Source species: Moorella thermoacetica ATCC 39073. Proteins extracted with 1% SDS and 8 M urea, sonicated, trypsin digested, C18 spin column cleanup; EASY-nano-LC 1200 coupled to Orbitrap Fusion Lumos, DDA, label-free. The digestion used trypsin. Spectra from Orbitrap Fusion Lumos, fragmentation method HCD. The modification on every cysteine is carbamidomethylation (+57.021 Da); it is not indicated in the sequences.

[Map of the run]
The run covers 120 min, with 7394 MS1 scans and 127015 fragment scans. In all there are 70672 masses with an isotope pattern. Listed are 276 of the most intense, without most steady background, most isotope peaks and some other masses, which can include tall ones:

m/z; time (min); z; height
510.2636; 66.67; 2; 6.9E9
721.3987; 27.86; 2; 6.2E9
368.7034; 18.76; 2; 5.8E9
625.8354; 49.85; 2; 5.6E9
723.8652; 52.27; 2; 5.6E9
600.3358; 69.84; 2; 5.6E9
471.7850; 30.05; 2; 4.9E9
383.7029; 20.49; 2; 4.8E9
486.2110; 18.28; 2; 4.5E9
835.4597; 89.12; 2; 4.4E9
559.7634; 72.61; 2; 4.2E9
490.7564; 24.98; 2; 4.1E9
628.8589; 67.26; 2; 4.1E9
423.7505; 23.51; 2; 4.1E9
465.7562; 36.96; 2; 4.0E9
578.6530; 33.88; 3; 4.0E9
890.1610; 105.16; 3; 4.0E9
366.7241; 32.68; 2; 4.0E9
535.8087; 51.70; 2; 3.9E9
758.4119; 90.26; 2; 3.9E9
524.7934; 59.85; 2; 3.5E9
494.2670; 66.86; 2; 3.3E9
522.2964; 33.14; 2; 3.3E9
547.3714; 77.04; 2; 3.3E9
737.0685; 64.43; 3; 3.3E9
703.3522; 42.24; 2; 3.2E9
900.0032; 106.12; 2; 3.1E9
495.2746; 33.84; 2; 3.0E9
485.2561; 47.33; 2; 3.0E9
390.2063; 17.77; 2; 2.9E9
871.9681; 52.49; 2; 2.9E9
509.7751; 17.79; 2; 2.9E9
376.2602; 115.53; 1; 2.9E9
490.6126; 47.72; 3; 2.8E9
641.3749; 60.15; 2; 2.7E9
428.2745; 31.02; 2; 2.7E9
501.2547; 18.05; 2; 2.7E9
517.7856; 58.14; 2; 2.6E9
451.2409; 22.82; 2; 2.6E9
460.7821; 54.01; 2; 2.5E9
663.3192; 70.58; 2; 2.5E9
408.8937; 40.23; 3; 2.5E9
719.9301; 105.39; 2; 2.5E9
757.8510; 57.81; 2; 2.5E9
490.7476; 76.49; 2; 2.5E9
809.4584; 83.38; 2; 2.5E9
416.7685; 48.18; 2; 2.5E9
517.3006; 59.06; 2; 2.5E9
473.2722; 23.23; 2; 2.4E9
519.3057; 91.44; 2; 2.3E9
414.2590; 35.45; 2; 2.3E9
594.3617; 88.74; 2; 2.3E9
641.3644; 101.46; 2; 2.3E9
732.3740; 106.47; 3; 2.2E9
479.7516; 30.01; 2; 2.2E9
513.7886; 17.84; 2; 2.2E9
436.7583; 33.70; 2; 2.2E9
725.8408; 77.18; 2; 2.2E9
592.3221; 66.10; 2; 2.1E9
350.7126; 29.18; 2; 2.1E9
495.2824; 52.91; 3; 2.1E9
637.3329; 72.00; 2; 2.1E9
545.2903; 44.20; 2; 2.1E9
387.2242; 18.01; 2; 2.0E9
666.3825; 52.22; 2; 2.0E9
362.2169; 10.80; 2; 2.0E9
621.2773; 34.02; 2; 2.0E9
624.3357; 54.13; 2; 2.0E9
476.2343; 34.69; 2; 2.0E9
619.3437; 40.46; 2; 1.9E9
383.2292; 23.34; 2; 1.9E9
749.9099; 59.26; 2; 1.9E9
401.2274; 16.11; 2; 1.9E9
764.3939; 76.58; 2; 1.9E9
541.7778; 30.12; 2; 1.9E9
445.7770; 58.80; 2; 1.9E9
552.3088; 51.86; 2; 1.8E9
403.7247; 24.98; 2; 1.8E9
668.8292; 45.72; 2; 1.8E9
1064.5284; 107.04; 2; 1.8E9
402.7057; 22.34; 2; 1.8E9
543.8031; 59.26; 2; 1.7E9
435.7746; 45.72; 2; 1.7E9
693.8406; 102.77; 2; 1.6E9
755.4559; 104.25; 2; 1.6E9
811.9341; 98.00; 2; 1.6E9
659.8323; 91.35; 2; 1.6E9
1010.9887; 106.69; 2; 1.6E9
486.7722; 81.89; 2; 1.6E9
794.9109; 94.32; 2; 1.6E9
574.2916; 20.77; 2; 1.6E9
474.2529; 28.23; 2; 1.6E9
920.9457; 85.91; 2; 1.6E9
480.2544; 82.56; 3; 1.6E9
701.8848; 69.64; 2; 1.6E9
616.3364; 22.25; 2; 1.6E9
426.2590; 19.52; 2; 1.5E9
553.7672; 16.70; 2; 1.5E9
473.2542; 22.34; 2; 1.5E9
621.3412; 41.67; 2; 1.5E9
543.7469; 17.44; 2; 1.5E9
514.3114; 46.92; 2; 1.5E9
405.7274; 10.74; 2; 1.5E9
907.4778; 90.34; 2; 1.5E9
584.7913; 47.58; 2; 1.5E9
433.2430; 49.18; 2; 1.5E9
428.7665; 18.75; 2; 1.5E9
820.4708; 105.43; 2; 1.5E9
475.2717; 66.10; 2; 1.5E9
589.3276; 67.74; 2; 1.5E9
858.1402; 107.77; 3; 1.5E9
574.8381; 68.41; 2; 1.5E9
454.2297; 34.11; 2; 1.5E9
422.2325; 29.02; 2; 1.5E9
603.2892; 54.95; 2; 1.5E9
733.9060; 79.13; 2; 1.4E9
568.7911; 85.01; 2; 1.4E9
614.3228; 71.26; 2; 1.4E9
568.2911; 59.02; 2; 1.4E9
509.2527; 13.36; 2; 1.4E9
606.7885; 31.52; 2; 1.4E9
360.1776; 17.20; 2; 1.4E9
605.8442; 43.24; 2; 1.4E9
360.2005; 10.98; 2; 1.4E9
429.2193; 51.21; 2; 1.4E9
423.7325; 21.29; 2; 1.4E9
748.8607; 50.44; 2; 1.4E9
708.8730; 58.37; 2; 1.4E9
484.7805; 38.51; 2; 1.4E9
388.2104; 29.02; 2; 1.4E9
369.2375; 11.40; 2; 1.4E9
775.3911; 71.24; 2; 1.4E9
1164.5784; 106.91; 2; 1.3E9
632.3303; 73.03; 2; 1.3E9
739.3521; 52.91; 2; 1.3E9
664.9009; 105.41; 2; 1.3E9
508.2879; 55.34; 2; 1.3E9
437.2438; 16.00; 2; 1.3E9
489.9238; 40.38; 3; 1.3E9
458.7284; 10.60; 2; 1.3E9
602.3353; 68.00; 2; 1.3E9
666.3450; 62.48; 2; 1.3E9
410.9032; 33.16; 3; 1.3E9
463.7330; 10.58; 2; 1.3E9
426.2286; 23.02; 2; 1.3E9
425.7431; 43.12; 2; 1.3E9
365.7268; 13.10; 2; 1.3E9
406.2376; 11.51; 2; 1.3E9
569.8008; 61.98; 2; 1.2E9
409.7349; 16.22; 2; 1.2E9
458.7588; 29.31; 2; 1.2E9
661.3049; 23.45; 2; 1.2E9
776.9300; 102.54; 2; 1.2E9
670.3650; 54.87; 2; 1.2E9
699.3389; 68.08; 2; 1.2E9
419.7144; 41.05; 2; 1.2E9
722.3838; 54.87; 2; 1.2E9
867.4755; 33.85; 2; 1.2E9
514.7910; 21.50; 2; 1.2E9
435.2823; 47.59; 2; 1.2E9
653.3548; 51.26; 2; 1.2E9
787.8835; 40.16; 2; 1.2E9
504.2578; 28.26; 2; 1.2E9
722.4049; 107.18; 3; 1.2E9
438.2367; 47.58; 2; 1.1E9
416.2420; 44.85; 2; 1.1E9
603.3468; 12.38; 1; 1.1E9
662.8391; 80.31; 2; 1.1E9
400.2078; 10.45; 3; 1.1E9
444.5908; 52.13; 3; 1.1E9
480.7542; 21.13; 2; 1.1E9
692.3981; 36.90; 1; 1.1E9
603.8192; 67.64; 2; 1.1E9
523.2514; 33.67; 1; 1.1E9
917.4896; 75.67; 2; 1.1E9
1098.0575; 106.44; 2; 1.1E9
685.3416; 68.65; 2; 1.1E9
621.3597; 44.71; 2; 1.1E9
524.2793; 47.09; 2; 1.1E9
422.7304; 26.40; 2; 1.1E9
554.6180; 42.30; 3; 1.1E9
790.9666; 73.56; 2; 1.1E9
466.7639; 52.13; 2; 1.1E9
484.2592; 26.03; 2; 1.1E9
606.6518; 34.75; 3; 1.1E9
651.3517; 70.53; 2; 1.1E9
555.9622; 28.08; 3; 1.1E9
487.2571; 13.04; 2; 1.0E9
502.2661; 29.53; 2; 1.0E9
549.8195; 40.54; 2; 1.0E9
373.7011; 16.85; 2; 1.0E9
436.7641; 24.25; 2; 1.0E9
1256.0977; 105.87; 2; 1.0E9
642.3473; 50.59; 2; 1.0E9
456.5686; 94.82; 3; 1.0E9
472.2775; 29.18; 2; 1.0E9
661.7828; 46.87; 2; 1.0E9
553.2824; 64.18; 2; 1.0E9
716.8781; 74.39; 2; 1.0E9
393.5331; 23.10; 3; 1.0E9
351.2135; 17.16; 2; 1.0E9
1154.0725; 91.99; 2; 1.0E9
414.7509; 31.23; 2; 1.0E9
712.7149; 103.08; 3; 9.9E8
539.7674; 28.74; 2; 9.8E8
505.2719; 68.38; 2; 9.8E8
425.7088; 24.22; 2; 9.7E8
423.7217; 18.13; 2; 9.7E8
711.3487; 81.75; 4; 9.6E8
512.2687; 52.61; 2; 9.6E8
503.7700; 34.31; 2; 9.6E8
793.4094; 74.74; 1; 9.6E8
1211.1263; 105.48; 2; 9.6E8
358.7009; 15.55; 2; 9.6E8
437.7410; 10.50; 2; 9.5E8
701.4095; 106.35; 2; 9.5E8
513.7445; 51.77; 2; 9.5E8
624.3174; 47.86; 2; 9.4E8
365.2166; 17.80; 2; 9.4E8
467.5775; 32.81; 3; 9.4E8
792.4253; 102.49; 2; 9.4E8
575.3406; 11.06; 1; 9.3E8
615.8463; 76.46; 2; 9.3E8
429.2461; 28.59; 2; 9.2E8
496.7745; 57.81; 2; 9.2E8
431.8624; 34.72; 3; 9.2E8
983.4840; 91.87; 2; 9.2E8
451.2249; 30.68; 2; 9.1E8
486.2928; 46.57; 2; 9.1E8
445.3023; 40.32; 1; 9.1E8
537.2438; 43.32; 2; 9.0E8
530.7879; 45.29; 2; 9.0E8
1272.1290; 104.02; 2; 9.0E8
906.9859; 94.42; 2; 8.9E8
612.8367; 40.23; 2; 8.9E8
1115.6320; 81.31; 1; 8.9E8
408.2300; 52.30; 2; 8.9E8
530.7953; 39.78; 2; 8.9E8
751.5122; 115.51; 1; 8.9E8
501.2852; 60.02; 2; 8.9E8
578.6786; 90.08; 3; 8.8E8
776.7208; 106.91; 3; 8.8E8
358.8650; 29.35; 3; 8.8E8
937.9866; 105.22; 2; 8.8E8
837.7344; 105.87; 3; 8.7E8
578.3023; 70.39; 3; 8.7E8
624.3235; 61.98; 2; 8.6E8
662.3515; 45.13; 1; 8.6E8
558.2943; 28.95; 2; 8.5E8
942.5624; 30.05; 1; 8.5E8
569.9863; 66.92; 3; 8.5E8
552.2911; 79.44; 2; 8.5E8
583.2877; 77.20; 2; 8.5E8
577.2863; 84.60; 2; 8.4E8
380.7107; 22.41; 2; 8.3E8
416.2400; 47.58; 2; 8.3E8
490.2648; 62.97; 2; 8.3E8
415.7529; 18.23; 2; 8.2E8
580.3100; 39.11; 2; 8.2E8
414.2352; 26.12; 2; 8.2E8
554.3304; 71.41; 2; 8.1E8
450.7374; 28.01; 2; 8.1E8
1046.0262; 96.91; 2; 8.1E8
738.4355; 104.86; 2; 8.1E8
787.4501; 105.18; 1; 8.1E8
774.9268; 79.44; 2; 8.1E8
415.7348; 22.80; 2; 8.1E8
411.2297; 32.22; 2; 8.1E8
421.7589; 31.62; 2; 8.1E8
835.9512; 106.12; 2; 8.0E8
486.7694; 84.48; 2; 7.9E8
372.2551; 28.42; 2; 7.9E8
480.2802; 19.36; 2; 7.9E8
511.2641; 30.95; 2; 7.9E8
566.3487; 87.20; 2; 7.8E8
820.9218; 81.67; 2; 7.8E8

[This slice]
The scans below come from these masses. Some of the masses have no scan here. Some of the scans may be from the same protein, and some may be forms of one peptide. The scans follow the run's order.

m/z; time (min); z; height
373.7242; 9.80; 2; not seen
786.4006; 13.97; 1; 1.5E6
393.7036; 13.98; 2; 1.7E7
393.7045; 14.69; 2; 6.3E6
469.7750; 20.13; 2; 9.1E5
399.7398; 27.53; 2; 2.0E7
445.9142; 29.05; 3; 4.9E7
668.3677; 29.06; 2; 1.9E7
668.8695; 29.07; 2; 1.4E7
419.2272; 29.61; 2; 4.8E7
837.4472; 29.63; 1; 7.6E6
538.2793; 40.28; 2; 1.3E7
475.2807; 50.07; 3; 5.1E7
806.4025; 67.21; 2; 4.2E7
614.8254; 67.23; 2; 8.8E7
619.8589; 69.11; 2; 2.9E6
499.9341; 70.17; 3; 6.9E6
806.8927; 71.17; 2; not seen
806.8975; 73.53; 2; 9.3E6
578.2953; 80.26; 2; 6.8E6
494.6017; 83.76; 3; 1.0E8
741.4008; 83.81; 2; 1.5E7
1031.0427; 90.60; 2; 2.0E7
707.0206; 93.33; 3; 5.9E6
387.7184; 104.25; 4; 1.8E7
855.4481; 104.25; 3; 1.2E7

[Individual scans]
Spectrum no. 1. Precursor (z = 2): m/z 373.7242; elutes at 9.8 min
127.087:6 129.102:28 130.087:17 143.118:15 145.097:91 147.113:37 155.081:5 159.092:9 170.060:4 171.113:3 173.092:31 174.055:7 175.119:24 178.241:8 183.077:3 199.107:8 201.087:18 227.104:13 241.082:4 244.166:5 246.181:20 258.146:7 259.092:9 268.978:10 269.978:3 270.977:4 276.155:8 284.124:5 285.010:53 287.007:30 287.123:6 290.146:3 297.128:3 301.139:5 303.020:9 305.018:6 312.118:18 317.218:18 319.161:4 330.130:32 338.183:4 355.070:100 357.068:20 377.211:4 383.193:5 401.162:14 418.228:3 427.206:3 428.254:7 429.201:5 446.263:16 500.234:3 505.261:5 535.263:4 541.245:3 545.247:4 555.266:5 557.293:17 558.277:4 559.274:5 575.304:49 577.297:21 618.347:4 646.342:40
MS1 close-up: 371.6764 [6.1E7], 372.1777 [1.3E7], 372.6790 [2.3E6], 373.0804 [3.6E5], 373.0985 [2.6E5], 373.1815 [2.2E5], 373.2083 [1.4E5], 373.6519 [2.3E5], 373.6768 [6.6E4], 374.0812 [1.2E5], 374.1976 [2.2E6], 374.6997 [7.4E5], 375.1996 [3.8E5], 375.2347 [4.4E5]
What it could be:
1) KISVGDK | 0.90
Source protein: DNA-directed RNA polymerase subunit beta (rpoB, Q2RFN9)
Fragment matches: 147.11 (y1), 129.10 (y1-H2O), 130.09 (y1-NH3), 505.26 (y5), 319.16 (y3), 618.35 (y6), 418.23 (y4)
Likely interfering peptide: TAEEAVK/2 at m/z 374.20, with 173.09 (b2), 246.18 (y2), 317.22 (y3), 446.26 (y4), 575.30 (y5), 646.34 (y6)

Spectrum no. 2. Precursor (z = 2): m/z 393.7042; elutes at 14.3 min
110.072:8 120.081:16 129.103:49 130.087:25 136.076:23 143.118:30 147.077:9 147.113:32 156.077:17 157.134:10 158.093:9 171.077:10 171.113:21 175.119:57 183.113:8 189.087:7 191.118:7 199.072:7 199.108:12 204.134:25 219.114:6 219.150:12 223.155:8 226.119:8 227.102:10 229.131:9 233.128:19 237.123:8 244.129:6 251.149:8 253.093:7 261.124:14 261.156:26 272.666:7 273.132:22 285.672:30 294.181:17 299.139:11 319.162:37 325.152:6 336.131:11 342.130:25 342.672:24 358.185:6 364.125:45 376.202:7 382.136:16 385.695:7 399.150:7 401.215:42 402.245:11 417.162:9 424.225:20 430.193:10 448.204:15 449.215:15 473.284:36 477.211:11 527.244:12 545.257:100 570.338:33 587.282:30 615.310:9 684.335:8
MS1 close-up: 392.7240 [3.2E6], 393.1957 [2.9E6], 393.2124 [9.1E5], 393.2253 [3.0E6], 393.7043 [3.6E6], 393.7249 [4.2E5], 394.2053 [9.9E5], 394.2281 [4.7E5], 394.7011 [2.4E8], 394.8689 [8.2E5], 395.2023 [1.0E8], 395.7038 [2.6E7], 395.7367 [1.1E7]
What it could be:
1) AGLPEDGK | 0.99
Source protein: DNA-directed RNA polymerase subunit beta (rpoB, Q2RFN9)
Fragment matches: 545.26 (y5), 129.10 (y1-H2O), 319.16 (y3), 147.11 (y1), 204.13 (y2), 342.13 (int(PED)), 130.09 (y1-NH3), 273.13 (y5^2), 448.20 (y4), 527.24 (y5-H2O), 430.19 (y4-H2O), 399.15 (int(PEDG)), 358.19 (y7^2)

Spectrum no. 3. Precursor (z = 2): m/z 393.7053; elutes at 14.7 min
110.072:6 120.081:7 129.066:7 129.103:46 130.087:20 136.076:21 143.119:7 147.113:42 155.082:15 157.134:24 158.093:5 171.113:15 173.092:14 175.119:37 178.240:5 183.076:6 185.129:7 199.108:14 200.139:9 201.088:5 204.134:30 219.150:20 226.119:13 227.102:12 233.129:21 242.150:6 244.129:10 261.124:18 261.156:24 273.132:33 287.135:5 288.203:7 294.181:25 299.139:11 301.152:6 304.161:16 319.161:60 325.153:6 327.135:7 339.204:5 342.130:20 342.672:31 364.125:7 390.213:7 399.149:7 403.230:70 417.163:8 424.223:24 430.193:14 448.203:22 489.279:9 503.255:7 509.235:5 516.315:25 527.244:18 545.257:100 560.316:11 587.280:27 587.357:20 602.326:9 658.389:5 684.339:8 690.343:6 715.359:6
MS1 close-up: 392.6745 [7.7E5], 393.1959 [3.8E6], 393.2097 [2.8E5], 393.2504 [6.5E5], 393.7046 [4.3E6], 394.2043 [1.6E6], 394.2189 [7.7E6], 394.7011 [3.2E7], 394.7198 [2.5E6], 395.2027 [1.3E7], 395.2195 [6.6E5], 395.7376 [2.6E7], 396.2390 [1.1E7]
The same precursor as scan 2 and at about the same time. Shared peaks include scan 2's y1, y2, y3, y4, y5 and y5^2.
What it could be:
1) AGLPEDGK | 0.99
Source protein: DNA-directed RNA polymerase subunit beta (rpoB, Q2RFN9)
Fragment matches: 545.26 (y5), 319.16 (y3), 129.10 (y1-H2O), 147.11 (y1), 273.13 (y5^2), 204.13 (y2), 448.20 (y4), 130.09 (y1-NH3), 342.13 (int(PED)), 527.24 (y5-H2O), 430.19 (y4-H2O), 399.15 (int(PEDG)), 129.07 (b2), 715.36 (y7), 242.15 (b3), 301.15 (y3-H2O), 339.20 (b4)

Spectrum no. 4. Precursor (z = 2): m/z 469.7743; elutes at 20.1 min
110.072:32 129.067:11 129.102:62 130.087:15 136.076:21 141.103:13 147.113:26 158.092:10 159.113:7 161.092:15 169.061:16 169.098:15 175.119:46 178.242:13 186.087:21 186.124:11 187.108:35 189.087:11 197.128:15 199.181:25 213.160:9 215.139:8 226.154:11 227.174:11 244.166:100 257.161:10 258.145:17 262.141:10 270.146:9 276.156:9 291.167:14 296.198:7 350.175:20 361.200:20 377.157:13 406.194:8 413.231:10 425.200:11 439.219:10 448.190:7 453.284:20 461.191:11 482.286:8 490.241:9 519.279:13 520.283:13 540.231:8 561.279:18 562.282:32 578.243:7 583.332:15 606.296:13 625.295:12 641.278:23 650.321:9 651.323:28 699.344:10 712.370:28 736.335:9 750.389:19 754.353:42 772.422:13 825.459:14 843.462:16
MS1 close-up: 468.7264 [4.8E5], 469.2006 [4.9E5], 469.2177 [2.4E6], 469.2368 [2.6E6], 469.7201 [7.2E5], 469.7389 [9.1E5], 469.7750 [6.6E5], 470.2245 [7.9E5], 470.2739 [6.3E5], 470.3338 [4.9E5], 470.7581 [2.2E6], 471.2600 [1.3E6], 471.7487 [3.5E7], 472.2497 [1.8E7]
What it could be:
1) ILETHLGR | 0.98
Source protein: DNA-directed RNA polymerase subunit beta (rpoB, Q2RFN9)
Fragment matches: 175.12 (y1), 110.07 (immonium H), 712.37 (y6), 199.18 (a2), 583.33 (y5), 825.46 (y7), 227.17 (b2), 158.09 (y1-NH3), 413.23 (y7^2), 482.29 (y4)

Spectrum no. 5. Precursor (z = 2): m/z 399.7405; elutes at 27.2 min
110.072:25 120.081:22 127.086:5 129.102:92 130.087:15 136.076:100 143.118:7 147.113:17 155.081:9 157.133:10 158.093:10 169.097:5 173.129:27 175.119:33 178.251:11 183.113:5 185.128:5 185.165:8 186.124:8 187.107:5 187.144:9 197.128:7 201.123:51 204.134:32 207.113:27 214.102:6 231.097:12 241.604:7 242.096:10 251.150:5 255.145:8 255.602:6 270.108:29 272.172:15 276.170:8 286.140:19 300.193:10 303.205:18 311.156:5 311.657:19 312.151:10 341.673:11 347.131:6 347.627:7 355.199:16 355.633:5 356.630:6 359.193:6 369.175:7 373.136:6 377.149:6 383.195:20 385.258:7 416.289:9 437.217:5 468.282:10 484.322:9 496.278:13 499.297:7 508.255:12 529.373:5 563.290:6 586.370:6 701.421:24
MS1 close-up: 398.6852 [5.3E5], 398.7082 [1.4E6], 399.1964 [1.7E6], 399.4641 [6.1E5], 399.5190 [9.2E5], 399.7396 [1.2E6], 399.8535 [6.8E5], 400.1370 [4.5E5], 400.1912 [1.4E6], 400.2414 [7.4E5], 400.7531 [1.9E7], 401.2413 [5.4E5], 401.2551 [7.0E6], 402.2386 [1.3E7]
What it could be:
1) PGDILVGK | 0.99
Source protein: DNA-directed RNA polymerase subunit beta (rpoB, Q2RFN9)
Fragment matches: 129.10 (y1-H2O), 204.13 (y2), 270.11 (b3), 701.42 (y7), 383.20 (b4), 286.14 (int(GDI)), 303.21 (y3), 147.11 (y1), 355.20 (a4), 130.09 (y1-NH3), 496.28 (b5), 468.28 (a5), 416.29 (y4), 155.08 (b2), 186.12 (y2-H2O), 127.09 (a2), 187.11 (y2-NH3), 529.37 (y5)

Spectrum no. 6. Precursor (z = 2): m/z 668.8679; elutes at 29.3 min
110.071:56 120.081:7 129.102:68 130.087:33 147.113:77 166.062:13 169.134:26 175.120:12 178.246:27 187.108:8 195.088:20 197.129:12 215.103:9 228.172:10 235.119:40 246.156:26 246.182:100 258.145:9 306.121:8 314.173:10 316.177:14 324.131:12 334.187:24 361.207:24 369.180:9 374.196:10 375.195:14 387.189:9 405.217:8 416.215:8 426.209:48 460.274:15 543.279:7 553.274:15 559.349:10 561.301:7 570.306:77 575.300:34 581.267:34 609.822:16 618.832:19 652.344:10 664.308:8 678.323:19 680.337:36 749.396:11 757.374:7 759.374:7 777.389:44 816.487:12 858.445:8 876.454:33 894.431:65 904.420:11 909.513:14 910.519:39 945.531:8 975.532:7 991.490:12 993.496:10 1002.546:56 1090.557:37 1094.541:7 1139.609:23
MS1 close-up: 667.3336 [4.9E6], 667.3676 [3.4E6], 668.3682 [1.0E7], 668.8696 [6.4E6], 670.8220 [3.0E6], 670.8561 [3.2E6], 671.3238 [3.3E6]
What it could be:
1) VPHGESGIVVDVK at M+1 | 0.99
Source protein: DNA-directed RNA polymerase subunit beta (rpoB, Q2RFN9)
Fragment matches: 246.18 (y2), 570.31 (y11^2), 147.11 (y1), 129.10 (y1-H2O), 110.07 (immonium H), 1002.55 (y10), 777.39 (b8), 235.12 (int(PH)), 1090.56 (b11), 130.09 (y1-NH3), 876.45 (b9), 169.13 (a2), 361.21 (y3), 334.19 (b3), 1139.61 (y11), 195.09 (int(HG)), 618.83 (y12^2), 609.82 (y12-H2O^2), 460.27 (y4), 316.18 (b3-H2O), 197.13 (b2), 816.49 (y8), 324.13 (int(HGE)), 749.40 (a8), 228.17 (y2-H2O), 559.35 (y5), 314.17 (int(VVD)), 258.15 (int(SGI)), 215.10 (int(VD)), 387.19 (int(ESGI)), 945.53 (y9), 664.31 (b7), 306.12 (int(HGE-H2O)), 187.11 (int(VD-CO)), 858.45 (b9-H2O), 759.37 (b8-H2O), 561.30 (y11-H2O^2), 975.53 (b10)

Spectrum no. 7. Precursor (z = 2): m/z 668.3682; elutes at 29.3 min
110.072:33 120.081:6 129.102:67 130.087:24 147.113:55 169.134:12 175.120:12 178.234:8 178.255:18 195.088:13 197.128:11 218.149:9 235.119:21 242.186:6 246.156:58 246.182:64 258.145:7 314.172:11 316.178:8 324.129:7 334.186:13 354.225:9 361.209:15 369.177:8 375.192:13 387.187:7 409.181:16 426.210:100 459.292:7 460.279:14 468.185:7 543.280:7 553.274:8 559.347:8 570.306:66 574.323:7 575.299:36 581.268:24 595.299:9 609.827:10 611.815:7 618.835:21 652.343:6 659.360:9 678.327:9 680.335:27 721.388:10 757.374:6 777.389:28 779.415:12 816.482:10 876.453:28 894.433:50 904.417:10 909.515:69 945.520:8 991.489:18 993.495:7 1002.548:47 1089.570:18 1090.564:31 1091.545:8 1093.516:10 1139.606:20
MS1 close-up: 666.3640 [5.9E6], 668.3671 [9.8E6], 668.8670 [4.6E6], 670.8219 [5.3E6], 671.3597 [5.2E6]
What it could be:
1) VPHGESGIVVDVK | 0.99
Source protein: DNA-directed RNA polymerase subunit beta (rpoB, Q2RFN9)
Fragment matches: 129.10 (y1-H2O), 570.31 (y11^2), 246.18 (y2), 147.11 (y1), 1002.55 (y10), 110.07 (immonium H), 1090.56 (b11), 777.39 (b8), 876.45 (b9), 130.09 (y1-NH3), 235.12 (int(PH)), 618.84 (y12^2), 1139.61 (y11), 361.21 (y3), 460.28 (y4), 195.09 (int(HG)), 334.19 (b3), 169.13 (a2), 314.17 (int(VVD)), 197.13 (b2), 816.48 (y8), 609.83 (y12-H2O^2), 659.36 (prec-H2O^2), 945.52 (y9), 559.35 (y5), 316.18 (b3-H2O), 324.13 (int(HGE)), 387.19 (int(ESGI)), 258.15 (int(SGI))
Likely interfering peptide: LKEQDFDGAIAK/2 at m/z 667.85, with 218.15 (y2), 242.19 (b2), 459.29 (y5), 574.32 (y6), 721.39 (y7), 1093.52 (y10)

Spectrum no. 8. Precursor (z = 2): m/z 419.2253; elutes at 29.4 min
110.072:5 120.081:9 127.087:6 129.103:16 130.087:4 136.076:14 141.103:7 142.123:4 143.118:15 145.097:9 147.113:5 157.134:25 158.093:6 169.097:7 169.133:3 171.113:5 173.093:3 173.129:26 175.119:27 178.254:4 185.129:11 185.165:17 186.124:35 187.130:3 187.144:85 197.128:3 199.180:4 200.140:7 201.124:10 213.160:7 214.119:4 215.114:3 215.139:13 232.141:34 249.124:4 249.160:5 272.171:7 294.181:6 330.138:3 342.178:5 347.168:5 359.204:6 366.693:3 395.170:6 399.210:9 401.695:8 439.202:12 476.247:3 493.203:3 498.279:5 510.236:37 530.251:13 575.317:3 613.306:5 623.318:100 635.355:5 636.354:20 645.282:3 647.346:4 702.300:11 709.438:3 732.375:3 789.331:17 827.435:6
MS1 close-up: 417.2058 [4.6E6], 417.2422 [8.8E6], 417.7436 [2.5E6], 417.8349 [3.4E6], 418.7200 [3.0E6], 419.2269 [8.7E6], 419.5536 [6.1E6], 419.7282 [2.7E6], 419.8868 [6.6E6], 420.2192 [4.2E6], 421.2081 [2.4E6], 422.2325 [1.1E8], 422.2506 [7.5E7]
What it could be:
1) TILYDGR | 0.90
Source protein: DNA-directed RNA polymerase subunit beta (rpoB, Q2RFN9)
Fragment matches: 623.32 (y5), 187.14 (a2), 510.24 (y4), 232.14 (y2), 175.12 (y1), 136.08 (immonium Y), 215.14 (b2), 158.09 (y1-NH3), 347.17 (y3), 330.14 (y3-NH3), 215.11 (y2-NH3), 197.13 (b2-H2O), 493.20 (y4-NH3)
Likely interfering peptide: ALLVASGDMSHR/3 at m/z 419.55, with 185.13 (b2), 399.21 (y3), 530.25 (y4), 645.28 (y5), 702.30 (y6), 789.33 (y7)

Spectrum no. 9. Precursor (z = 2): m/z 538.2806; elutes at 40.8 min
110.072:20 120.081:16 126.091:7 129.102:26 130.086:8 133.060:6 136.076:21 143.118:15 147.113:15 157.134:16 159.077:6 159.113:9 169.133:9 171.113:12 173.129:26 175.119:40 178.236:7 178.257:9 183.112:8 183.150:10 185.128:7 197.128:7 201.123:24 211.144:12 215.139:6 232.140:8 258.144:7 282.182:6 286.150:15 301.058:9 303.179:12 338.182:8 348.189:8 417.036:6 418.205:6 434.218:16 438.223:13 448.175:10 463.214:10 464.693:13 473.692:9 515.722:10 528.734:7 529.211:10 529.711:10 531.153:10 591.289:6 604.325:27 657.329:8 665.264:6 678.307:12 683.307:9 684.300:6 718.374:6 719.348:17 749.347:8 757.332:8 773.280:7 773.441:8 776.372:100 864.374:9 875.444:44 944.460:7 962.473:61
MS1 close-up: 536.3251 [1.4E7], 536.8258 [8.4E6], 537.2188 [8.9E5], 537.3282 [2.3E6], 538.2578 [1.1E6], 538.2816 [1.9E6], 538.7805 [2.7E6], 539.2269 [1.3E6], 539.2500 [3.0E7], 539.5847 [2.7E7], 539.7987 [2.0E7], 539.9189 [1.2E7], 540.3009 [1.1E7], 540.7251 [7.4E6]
What it could be:
1) ISVGDK[+42.0106]MAGR | 0.90
Source protein: DNA-directed RNA polymerase subunit beta (rpoB, Q2RFN9)
Fragment matches: 776.37 (y7), 962.47 (y9), 875.44 (y8), 175.12 (y1), 604.33 (y5), 173.13 (a2), 201.12 (b2), 719.35 (y6), 434.22 (y4), 143.12 (immonium K(ac)), 286.15 (y3-NH3), 438.22 (y8^2), 303.18 (y3), 183.11 (b2-H2O), 232.14 (y2), 944.46 (y9-H2O), 126.09 (immonium K(ac)-NH3), 282.18 (b3-H2O)

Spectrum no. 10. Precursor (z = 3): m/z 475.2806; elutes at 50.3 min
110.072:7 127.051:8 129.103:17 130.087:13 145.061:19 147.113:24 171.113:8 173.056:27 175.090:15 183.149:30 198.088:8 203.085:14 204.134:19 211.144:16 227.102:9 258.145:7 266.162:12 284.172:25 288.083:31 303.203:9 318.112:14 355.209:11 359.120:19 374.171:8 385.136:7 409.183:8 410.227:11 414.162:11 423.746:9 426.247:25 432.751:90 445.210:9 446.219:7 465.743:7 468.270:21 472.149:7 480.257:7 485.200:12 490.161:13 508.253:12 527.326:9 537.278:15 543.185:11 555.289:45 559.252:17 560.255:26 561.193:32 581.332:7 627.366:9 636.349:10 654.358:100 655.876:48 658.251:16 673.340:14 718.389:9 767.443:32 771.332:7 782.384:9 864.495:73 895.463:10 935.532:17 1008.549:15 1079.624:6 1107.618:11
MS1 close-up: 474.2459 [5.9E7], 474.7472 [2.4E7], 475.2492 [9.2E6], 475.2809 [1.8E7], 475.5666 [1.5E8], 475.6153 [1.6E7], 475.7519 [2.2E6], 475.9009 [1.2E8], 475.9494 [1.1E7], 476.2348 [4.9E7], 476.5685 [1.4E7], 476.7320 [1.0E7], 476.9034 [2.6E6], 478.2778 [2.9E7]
Against scan 5, this peptide measures about 625.35 Da heavier. Shared peaks include that scan's y1, y2 and y3. Moved by the same mass: that scan's b3 to 895.46 (b9 here), b4 to 1008.55 (b10 here).
What it could be:
1) IGAEVRPGDILVGK | 0.90
Source protein: DNA-directed RNA polymerase subunit beta (rpoB, Q2RFN9)
Fragment matches: 655.88 (y13^2), 147.11 (y1), 204.13 (y2), 129.10 (y1-H2O), 1008.55 (b10), 130.09 (y1-NH3), 895.46 (b9), 303.20 (y3), 627.37 (y12^2), 527.33 (y10^2), 171.11 (b2)

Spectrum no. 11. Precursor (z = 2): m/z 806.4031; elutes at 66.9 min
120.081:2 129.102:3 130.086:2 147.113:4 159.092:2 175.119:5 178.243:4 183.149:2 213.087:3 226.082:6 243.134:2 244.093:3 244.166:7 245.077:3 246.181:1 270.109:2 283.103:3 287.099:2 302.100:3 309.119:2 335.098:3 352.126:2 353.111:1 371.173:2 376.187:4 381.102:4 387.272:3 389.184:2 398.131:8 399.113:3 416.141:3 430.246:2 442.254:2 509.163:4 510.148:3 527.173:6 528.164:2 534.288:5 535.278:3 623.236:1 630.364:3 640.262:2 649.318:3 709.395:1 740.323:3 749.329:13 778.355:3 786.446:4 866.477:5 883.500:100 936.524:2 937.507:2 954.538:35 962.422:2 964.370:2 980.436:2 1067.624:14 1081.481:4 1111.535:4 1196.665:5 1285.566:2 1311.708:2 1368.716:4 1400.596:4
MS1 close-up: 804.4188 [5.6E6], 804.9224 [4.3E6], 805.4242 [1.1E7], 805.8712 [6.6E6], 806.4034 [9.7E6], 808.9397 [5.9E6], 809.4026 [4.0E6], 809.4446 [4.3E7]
What it could be:
1) ENGDELAPGVNELVR | 0.99
Source protein: DNA-directed RNA polymerase subunit beta (rpoB, Q2RFN9)
Fragment matches: 883.50 (y8), 954.54 (y9), 1067.62 (y10), 398.13 (b4-H2O), 527.17 (b5-H2O), 226.08 (b2-H2O), 175.12 (y1), 1196.67 (y11), 866.48 (y8-NH3), 786.45 (y7), 1368.72 (y13), 416.14 (b4), 630.36 (y5), 387.27 (y3), 399.11 (b4-NH3), 283.10 (b3-H2O), 302.10 (int(GDE)), 245.08 (int(DE)), 244.09 (b2), 442.25 (y8^2), 243.13 (int(EL)), 936.52 (y9-H2O), 287.10 (int(NGD)), 640.26 (b6-H2O), 937.51 (y9-NH3)

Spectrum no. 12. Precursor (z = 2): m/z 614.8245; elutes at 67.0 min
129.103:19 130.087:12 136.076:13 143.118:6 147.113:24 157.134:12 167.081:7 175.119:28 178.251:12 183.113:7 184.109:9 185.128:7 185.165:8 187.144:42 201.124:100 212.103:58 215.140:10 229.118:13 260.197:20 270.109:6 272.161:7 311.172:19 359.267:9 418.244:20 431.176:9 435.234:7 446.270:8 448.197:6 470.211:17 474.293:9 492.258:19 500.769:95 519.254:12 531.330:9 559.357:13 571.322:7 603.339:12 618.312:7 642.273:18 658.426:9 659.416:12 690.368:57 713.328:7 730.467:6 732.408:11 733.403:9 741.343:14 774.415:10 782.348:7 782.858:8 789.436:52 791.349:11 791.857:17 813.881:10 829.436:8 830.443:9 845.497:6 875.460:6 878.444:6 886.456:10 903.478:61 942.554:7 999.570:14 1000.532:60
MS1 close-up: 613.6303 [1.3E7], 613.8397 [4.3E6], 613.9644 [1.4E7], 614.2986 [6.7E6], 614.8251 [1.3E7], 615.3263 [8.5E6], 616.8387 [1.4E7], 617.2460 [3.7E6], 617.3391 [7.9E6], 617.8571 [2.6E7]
What it could be:
1) DIPNVSEDVLK | 0.99
Source protein: DNA-directed RNA polymerase subunit beta (rpoB, Q2RFN9)
Fragment matches: 201.12 (a2), 500.77 (y9^2), 903.48 (y8), 1000.53 (y9), 212.10 (int(PN)), 690.37 (y6), 789.44 (y7), 147.11 (y1), 260.20 (y2), 129.10 (y1-H2O), 311.17 (int(PNV)), 492.26 (y9-NH3^2), 642.27 (int(PNVSED)), 229.12 (b2), 130.09 (y1-NH3), 603.34 (y5), 886.46 (y8-NH3), 359.27 (y3), 184.11 (int(PN-CO)), 474.29 (y4), 431.18 (int(VSED))

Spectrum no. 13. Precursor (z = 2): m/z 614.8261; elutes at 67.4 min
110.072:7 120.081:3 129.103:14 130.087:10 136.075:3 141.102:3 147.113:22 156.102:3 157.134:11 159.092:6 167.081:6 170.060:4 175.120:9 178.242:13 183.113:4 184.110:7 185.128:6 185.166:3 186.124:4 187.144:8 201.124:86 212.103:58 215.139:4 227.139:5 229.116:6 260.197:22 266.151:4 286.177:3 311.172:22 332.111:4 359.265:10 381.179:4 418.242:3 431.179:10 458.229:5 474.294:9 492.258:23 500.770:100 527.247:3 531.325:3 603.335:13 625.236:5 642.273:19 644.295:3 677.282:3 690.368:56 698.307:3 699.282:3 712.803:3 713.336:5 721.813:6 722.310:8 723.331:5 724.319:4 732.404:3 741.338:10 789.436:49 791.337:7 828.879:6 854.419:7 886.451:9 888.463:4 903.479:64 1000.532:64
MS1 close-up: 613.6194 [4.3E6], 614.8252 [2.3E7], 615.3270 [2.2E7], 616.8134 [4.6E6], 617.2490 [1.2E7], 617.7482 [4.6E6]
Same precursor as scan 12 and at about the same time. The peaks in common include that scan's y3, y4, y5, y6, y7, y8, y9 and y9^2.
What it could be:
1) DIPNVSEDVLK | 0.99
Source protein: DNA-directed RNA polymerase subunit beta (rpoB, Q2RFN9)
Fragment matches: 500.77 (y9^2), 201.12 (a2), 903.48 (y8), 1000.53 (y9), 212.10 (int(PN)), 690.37 (y6), 789.44 (y7), 492.26 (y9-NH3^2), 260.20 (y2), 311.17 (int(PNV)), 147.11 (y1), 642.27 (int(PNVSED)), 129.10 (y1-H2O), 603.34 (y5), 359.27 (y3), 130.09 (y1-NH3), 431.18 (int(VSED)), 886.45 (y8-NH3), 474.29 (y4), 184.11 (int(PN-CO)), 229.12 (b2), 332.11 (int(SED)), 527.25 (int(PNVSE))

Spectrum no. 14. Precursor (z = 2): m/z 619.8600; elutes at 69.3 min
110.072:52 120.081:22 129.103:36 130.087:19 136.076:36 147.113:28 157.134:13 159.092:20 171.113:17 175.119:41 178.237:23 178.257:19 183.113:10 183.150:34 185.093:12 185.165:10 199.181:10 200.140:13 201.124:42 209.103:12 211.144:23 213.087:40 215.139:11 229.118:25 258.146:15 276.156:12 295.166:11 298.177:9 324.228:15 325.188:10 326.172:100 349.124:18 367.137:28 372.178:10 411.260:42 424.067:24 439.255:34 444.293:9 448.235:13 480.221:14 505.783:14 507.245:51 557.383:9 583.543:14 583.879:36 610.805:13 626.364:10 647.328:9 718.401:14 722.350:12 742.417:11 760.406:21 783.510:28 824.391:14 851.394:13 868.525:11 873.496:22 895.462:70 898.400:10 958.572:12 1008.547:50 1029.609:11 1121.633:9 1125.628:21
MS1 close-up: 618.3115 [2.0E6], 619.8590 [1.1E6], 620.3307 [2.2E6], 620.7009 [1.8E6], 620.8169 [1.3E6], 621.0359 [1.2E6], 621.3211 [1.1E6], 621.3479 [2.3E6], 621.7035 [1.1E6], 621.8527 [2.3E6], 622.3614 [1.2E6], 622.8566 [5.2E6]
Relative to scan 10, the neutral mass is about 185.11 Da lighter. The peaks in common include scan 10's b2, b9 and b10.
What it could be:
1) IGAEVRPGDILV | 0.90
Source protein: DNA-directed RNA polymerase subunit beta (rpoB, Q2RFN9)
Fragment matches: 895.46 (b9), 1008.55 (b10), 1125.63 (y11), 171.11 (b2), 448.24 (b9^2), 868.53 (y8), 626.36 (b6), 1121.63 (b11)

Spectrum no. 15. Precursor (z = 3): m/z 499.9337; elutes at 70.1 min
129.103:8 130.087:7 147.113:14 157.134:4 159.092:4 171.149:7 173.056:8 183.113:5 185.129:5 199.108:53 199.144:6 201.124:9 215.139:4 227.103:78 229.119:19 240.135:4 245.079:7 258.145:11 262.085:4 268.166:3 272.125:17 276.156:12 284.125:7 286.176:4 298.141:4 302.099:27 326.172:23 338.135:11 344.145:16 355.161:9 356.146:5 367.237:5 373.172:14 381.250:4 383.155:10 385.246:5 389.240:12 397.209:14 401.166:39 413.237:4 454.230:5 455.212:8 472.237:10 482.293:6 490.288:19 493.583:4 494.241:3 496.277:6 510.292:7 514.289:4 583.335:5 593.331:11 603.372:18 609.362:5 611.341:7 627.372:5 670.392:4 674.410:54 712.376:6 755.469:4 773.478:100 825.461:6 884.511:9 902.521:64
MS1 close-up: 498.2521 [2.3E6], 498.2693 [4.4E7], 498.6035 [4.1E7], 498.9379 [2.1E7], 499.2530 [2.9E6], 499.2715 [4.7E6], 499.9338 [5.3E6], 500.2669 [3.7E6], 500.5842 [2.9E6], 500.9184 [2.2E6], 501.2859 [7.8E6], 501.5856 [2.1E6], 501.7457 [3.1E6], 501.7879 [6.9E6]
Relative to scan 4, the neutral mass is about 559.25 Da heavier. Shared peaks include that scan's y4, y5, y6, y7 and y7^2.
What it could be:
1) M[+15.9949]NLGQILETHLGR | 0.70
2) VFVKEFEETLEK | 0.15
Source protein: DNA-directed RNA polymerase subunit beta (rpoB, Q2RFN9), if the peptide is right
Fragment matches for the first candidate: 712.38 (y6), 825.46 (y7), 482.29 (y4), 583.34 (y5), 413.24 (y7^2), 262.09 (b2)

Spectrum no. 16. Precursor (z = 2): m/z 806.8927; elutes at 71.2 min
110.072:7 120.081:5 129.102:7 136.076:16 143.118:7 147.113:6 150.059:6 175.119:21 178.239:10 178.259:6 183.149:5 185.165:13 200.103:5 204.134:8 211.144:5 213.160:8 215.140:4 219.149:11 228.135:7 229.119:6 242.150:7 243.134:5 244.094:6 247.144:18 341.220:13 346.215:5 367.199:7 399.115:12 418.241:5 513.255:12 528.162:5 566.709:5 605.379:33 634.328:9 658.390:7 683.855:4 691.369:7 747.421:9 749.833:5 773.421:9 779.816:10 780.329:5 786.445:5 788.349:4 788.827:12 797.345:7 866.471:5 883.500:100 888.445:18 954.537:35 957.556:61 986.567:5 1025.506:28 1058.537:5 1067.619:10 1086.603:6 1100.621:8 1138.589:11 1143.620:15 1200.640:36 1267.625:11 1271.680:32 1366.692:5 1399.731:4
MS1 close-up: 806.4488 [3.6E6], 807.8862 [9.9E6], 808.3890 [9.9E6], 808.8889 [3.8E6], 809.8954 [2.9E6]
Relative to scan 11, the neutral mass is about 0.98 Da heavier. Shared peaks include that scan's y1, y7, y8, y9 and y10.
What it could be:
1) EN[+0.9840]GDELAPGVNELVR | 0.75
Source protein: DNA-directed RNA polymerase subunit beta (rpoB, Q2RFN9), if the peptide is right
Fragment matches: 883.50 (y8), 954.54 (y9), 175.12 (y1), 399.12 (b4-H2O), 1067.62 (y10), 528.16 (b5-H2O), 786.45 (y7), 866.47 (y8-NH3)

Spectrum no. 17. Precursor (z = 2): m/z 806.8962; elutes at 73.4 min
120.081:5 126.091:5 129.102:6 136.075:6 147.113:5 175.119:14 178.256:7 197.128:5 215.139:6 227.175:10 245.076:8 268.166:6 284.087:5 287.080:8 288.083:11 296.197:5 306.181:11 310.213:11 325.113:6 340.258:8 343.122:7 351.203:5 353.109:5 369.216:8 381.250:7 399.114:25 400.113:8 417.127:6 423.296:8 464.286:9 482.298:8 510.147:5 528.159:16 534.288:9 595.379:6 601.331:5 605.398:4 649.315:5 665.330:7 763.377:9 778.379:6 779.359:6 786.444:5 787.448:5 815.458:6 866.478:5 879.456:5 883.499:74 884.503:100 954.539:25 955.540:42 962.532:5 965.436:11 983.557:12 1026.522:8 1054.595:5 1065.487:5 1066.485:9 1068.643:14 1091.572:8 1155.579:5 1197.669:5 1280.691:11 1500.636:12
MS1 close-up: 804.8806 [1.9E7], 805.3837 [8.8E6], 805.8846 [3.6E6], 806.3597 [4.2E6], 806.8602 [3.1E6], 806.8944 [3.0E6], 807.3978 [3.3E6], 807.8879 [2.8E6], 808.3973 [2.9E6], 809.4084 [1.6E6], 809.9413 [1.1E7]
Relative to scan 11, this peptide measures about 0.99 Da heavier. The peaks in common include that scan's y1, y7, y8 and y9. Shifted by that mass: that scan's b2 to 245.08, b4 to 417.13.
What it could be:
1) EN[+0.9840]GDELAPGVNELVR | 0.90
Source protein: DNA-directed RNA polymerase subunit beta (rpoB, Q2RFN9)
Fragment matches: 883.50 (y8), 399.11 (b4-H2O), 954.54 (y9), 528.16 (b5-H2O), 175.12 (y1), 288.08 (int(N[+0.9840]GD)), 965.44 (b10-H2O), 245.08 (b2), 417.13 (b4), 284.09 (b3-H2O), 787.45 (y7 isotope), 786.44 (y7), 866.48 (y8-NH3)

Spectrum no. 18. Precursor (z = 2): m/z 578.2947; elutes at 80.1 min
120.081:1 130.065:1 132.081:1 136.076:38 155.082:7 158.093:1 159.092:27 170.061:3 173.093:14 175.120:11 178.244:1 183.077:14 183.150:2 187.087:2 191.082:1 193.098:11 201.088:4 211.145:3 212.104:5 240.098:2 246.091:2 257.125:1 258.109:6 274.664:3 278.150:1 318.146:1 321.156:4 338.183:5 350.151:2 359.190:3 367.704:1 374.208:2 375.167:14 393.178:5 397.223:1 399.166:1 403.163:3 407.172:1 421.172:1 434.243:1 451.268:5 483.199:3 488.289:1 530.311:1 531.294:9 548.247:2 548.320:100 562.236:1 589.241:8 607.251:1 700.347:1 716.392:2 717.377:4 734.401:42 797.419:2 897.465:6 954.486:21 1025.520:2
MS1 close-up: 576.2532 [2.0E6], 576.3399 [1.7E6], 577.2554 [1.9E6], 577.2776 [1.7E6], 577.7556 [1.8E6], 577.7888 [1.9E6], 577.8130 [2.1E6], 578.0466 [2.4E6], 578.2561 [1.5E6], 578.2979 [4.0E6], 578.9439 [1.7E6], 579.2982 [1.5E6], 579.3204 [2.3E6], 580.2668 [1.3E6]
What it could be: unknown

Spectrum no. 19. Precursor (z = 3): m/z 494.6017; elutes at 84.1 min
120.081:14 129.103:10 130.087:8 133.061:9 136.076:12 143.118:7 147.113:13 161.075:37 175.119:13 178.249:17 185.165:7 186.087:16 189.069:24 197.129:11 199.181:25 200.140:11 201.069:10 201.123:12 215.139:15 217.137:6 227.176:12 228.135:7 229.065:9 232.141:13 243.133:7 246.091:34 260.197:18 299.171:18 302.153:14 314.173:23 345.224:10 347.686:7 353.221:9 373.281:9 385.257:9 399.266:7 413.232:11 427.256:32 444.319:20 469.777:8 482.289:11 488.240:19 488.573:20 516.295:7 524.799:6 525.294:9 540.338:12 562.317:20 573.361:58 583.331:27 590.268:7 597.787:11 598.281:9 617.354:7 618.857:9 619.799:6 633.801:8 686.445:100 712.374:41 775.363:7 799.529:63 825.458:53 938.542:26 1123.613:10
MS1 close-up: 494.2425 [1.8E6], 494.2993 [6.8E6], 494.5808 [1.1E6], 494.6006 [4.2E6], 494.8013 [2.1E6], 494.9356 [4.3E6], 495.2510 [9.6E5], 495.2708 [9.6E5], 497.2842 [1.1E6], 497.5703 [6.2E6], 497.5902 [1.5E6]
Against scan 4, the neutral mass is about 543.25 Da heavier. Shared peaks include scan 4's y1, y4, y5, y6, y7 and y7^2.
What it could be:
1) MNLGQILETHLGR | 0.99
Source protein: DNA-directed RNA polymerase subunit beta (rpoB, Q2RFN9)
Fragment matches: 825.46 (y7), 712.37 (y6), 246.09 (b2), 583.33 (y5), 938.54 (y8), 562.32 (y10^2), 299.17 (int(LGQ)), 175.12 (y1), 232.14 (y2), 413.23 (y7^2), 482.29 (y4), 1123.61 (y10), 345.22 (y3), 618.86 (y11^2), 525.29 (y9-NH3^2), 229.07 (b2-NH3), 469.78 (y8^2), 347.69 (y6-H2O^2), 524.80 (y9-H2O^2)
Likely interfering peptide: GMIIEAILK/2 at m/z 494.30, with 147.11 (y1), 189.07 (b2), 260.20 (y2), 302.15 (b3), 373.28 (y3), 444.32 (y4), 573.36 (y5), 686.45 (y6), 799.53 (y7)

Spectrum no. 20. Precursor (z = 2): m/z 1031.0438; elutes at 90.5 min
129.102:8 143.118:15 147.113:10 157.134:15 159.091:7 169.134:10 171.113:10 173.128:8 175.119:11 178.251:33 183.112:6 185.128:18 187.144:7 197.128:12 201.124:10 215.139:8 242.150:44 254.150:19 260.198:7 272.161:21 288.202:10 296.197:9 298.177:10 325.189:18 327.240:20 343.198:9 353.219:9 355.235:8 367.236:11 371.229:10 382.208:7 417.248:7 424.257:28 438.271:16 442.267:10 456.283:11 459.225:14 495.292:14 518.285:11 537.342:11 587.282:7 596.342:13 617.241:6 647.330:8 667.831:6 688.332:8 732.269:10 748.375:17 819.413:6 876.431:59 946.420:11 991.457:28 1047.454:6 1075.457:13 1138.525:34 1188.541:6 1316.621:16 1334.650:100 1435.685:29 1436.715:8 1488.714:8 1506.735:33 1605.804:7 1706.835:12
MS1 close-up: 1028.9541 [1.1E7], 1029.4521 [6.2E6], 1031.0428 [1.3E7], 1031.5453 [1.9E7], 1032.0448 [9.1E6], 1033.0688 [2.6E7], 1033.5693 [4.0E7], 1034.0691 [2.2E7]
What it could be:
1) ALGITVATPVFDGATEEEIK | 0.99
Source protein: DNA-directed RNA polymerase subunit beta (rpoB, Q2RFN9)
Fragment matches: 1334.65 (y12), 876.43 (y8), 242.15 (b3), 1138.53 (y10), 1506.74 (y14), 1435.69 (y13), 991.46 (y9), 272.16 (int(GIT)), 327.24 (a4), 254.15 (int(GIT-H2O)), 185.13 (b2), 748.38 (y6), 438.27 (b5-H2O), 143.12 (int(LG-CO)), 157.13 (a2), 459.23 (int(PVFD)), 197.13 (int(PV)), 1706.84 (y16), 537.34 (b6-H2O), 518.29 (y4), 456.28 (b5), 171.11 (int(LG)), 169.13 (int(PV-CO)), 201.12 (int(TV)), 298.18 (int(TPV)), 371.23 (y3-H2O), 147.11 (y1), 355.24 (b4), 647.33 (y5), 215.14 (int(IT)), 129.10 (y1-H2O), 1488.71 (y14-H2O), 173.13 (int(TV-CO)), 587.28 (int(PVFDGA)), 187.14 (int(IT-CO)), 260.20 (y2), 1605.80 (y15), 667.83 (y12^2), 183.11 (int(TV-H2O)), 819.41 (y7)

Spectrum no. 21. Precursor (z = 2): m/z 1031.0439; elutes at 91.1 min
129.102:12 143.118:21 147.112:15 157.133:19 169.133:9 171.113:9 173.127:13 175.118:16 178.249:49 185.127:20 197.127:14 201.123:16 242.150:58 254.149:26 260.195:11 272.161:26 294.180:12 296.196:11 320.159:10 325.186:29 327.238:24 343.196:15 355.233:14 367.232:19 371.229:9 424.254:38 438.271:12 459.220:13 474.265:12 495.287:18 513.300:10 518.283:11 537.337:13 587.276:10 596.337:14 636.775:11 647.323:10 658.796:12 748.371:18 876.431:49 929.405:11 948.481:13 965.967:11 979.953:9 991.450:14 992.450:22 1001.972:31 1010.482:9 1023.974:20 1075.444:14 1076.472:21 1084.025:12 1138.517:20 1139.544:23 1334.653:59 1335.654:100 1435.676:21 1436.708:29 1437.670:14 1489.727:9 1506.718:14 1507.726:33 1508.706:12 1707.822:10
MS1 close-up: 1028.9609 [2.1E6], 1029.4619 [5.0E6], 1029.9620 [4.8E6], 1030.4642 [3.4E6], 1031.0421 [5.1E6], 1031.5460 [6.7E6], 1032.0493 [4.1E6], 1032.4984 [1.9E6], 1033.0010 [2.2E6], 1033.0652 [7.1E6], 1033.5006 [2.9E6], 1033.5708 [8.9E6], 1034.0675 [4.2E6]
Same precursor as scan 20. The peaks in common include that scan's y5, y6, y8, y9, y10, y12, y13 and y14.
What it could be:
1) ALGITVATPVFDGATEEEIK | 0.99
Source protein: DNA-directed RNA polymerase subunit beta (rpoB, Q2RFN9)
Fragment matches: 1334.65 (y12), 242.15 (b3), 876.43 (y8), 254.15 (int(GIT-H2O)), 272.16 (int(GIT)), 327.24 (a4), 1435.68 (y13), 185.13 (b2), 1138.52 (y10), 157.13 (a2), 748.37 (y6), 147.11 (y1), 355.23 (b4), 1506.72 (y14), 991.45 (y9), 459.22 (int(PVFD)), 537.34 (b6-H2O), 438.27 (b5-H2O), 129.10 (y1-H2O), 518.28 (y4), 260.20 (y2), 647.32 (y5), 587.28 (int(PVFDGA)), 1489.73 (y14-NH3), 371.23 (y3-H2O)

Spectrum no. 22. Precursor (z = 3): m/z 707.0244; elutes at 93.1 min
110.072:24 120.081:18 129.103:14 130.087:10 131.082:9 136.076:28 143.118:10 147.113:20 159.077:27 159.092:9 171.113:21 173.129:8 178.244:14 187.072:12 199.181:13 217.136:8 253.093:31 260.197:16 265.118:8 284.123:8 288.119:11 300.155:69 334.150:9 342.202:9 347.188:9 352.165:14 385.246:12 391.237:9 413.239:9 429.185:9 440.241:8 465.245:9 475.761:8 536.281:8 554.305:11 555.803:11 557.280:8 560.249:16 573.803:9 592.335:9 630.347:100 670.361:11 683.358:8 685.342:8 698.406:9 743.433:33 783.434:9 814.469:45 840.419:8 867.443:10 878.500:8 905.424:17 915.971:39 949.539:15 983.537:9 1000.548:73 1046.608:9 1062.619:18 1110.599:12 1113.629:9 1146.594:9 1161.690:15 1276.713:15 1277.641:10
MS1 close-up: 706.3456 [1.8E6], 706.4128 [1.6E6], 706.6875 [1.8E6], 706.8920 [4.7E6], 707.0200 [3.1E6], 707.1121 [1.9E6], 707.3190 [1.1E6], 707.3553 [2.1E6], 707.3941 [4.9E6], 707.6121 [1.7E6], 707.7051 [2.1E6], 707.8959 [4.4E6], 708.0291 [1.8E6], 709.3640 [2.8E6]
What it could be:
1) TGEPFDRPITVGYMYMLK at M+1 | 0.90
Source protein: DNA-directed RNA polymerase subunit beta (rpoB, Q2RFN9)
Fragment matches: 915.97 (y15^2), 136.08 (immonium Y), 159.08 (b2), 147.11 (y1), 120.08 (immonium F), 905.42 (y7), 260.20 (y2), 129.10 (y1-H2O), 288.12 (b3), 554.31 (y4), 130.09 (y1-NH3), 867.44 (y14^2), 131.08 (a2), 391.24 (y3), 284.12 (int(GEP)), 685.34 (y5)

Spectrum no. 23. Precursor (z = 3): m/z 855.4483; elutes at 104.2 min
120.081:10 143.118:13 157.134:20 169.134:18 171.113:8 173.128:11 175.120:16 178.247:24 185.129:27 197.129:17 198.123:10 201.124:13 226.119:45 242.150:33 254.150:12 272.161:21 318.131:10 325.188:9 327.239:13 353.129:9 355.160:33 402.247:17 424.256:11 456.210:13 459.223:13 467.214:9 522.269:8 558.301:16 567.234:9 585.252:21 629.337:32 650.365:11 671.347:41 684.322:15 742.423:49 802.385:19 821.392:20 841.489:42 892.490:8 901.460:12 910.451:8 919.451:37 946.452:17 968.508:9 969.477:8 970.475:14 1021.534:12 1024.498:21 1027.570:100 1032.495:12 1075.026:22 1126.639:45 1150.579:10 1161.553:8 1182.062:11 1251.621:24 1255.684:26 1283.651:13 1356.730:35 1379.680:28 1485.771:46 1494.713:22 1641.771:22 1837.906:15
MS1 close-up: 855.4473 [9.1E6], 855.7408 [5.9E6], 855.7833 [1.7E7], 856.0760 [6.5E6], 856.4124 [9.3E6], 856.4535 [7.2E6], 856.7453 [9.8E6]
Against scan 21, this peptide measures about 503.25 Da heavier. Recurring here: that scan's b2 and b3. Moved by the same mass: scan 21's y1 to 650.37 (y5 here), y4 to 1021.53 (y8 here), y5 to 1150.58 (y9 here), y6 to 1251.62 (y10 here), y8 to 1379.68 (y12 here).
What it could be:
1) ALGITVATPVFDGATEEEIKEAFR | 0.99
Source protein: DNA-directed RNA polymerase subunit beta (rpoB, Q2RFN9)
Fragment matches: 919.45 (y16^2), 242.15 (b3), 1379.68 (y12), 185.13 (b2), 1251.62 (y10), 1494.71 (y13), 1641.77 (y14), 272.16 (int(GIT)), 821.39 (y14^2), 157.13 (a2), 175.12 (y1), 1837.91 (y16), 459.22 (int(PVFD)), 1021.53 (y8), 254.15 (int(GIT-H2O)), 650.37 (y5), 1150.58 (y9), 120.08 (immonium F), 892.49 (y7), 522.27 (y4), 910.45 (y16-H2O^2)

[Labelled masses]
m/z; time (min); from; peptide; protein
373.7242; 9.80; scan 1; KISVGDK; rpoB
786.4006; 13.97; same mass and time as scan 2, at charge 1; AGLPEDGK; rpoB
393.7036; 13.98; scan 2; AGLPEDGK; rpoB
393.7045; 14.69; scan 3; AGLPEDGK; rpoB
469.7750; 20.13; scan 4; ILETHLGR; rpoB
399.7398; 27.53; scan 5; PGDILVGK; rpoB
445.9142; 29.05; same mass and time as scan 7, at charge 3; VPHGESGIVVDVK; rpoB
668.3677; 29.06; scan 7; VPHGESGIVVDVK; rpoB
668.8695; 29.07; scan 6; VPHGESGIVVDVK at M+1; rpoB
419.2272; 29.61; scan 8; TILYDGR; rpoB
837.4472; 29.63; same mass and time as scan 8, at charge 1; TILYDGR; rpoB
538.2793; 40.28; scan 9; ISVGDK[+42.0106]MAGR; rpoB
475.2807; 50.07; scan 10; IGAEVRPGDILVGK; rpoB
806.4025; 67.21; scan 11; ENGDELAPGVNELVR; rpoB
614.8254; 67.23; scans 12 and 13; DIPNVSEDVLK; rpoB
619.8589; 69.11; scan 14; IGAEVRPGDILV; rpoB
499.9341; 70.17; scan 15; M[+15.9949]NLGQILETHLGR (uncertain); rpoB, if the peptide is right
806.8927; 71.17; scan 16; EN[+0.9840]GDELAPGVNELVR (uncertain); rpoB, if the peptide is right
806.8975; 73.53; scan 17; EN[+0.9840]GDELAPGVNELVR; rpoB
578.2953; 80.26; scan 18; unknown; -
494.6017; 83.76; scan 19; MNLGQILETHLGR; rpoB
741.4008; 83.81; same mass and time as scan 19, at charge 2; MNLGQILETHLGR; rpoB
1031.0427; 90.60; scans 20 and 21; ALGITVATPVFDGATEEEIK; rpoB
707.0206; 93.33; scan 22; TGEPFDRPITVGYMYMLK at M+1; rpoB
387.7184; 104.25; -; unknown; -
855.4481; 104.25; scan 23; ALGITVATPVFDGATEEEIKEAFR; rpoB

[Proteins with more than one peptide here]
- Scans 1, 2, 3, 4, 5, 6, 7, 8, 9, 10, 11, 12, 13, 14, 17, 19, 20, 21, 22 and 23: 15 peptides of DNA-directed RNA polymerase subunit beta (rpoB, Q2RFN9). These scans cover residues 724-734, 744-757, 791-803, 808-822, 830-840, 878-890, 894-917 and 919-951 of its 1141 residues. Scans 15 and 16 may belong here too.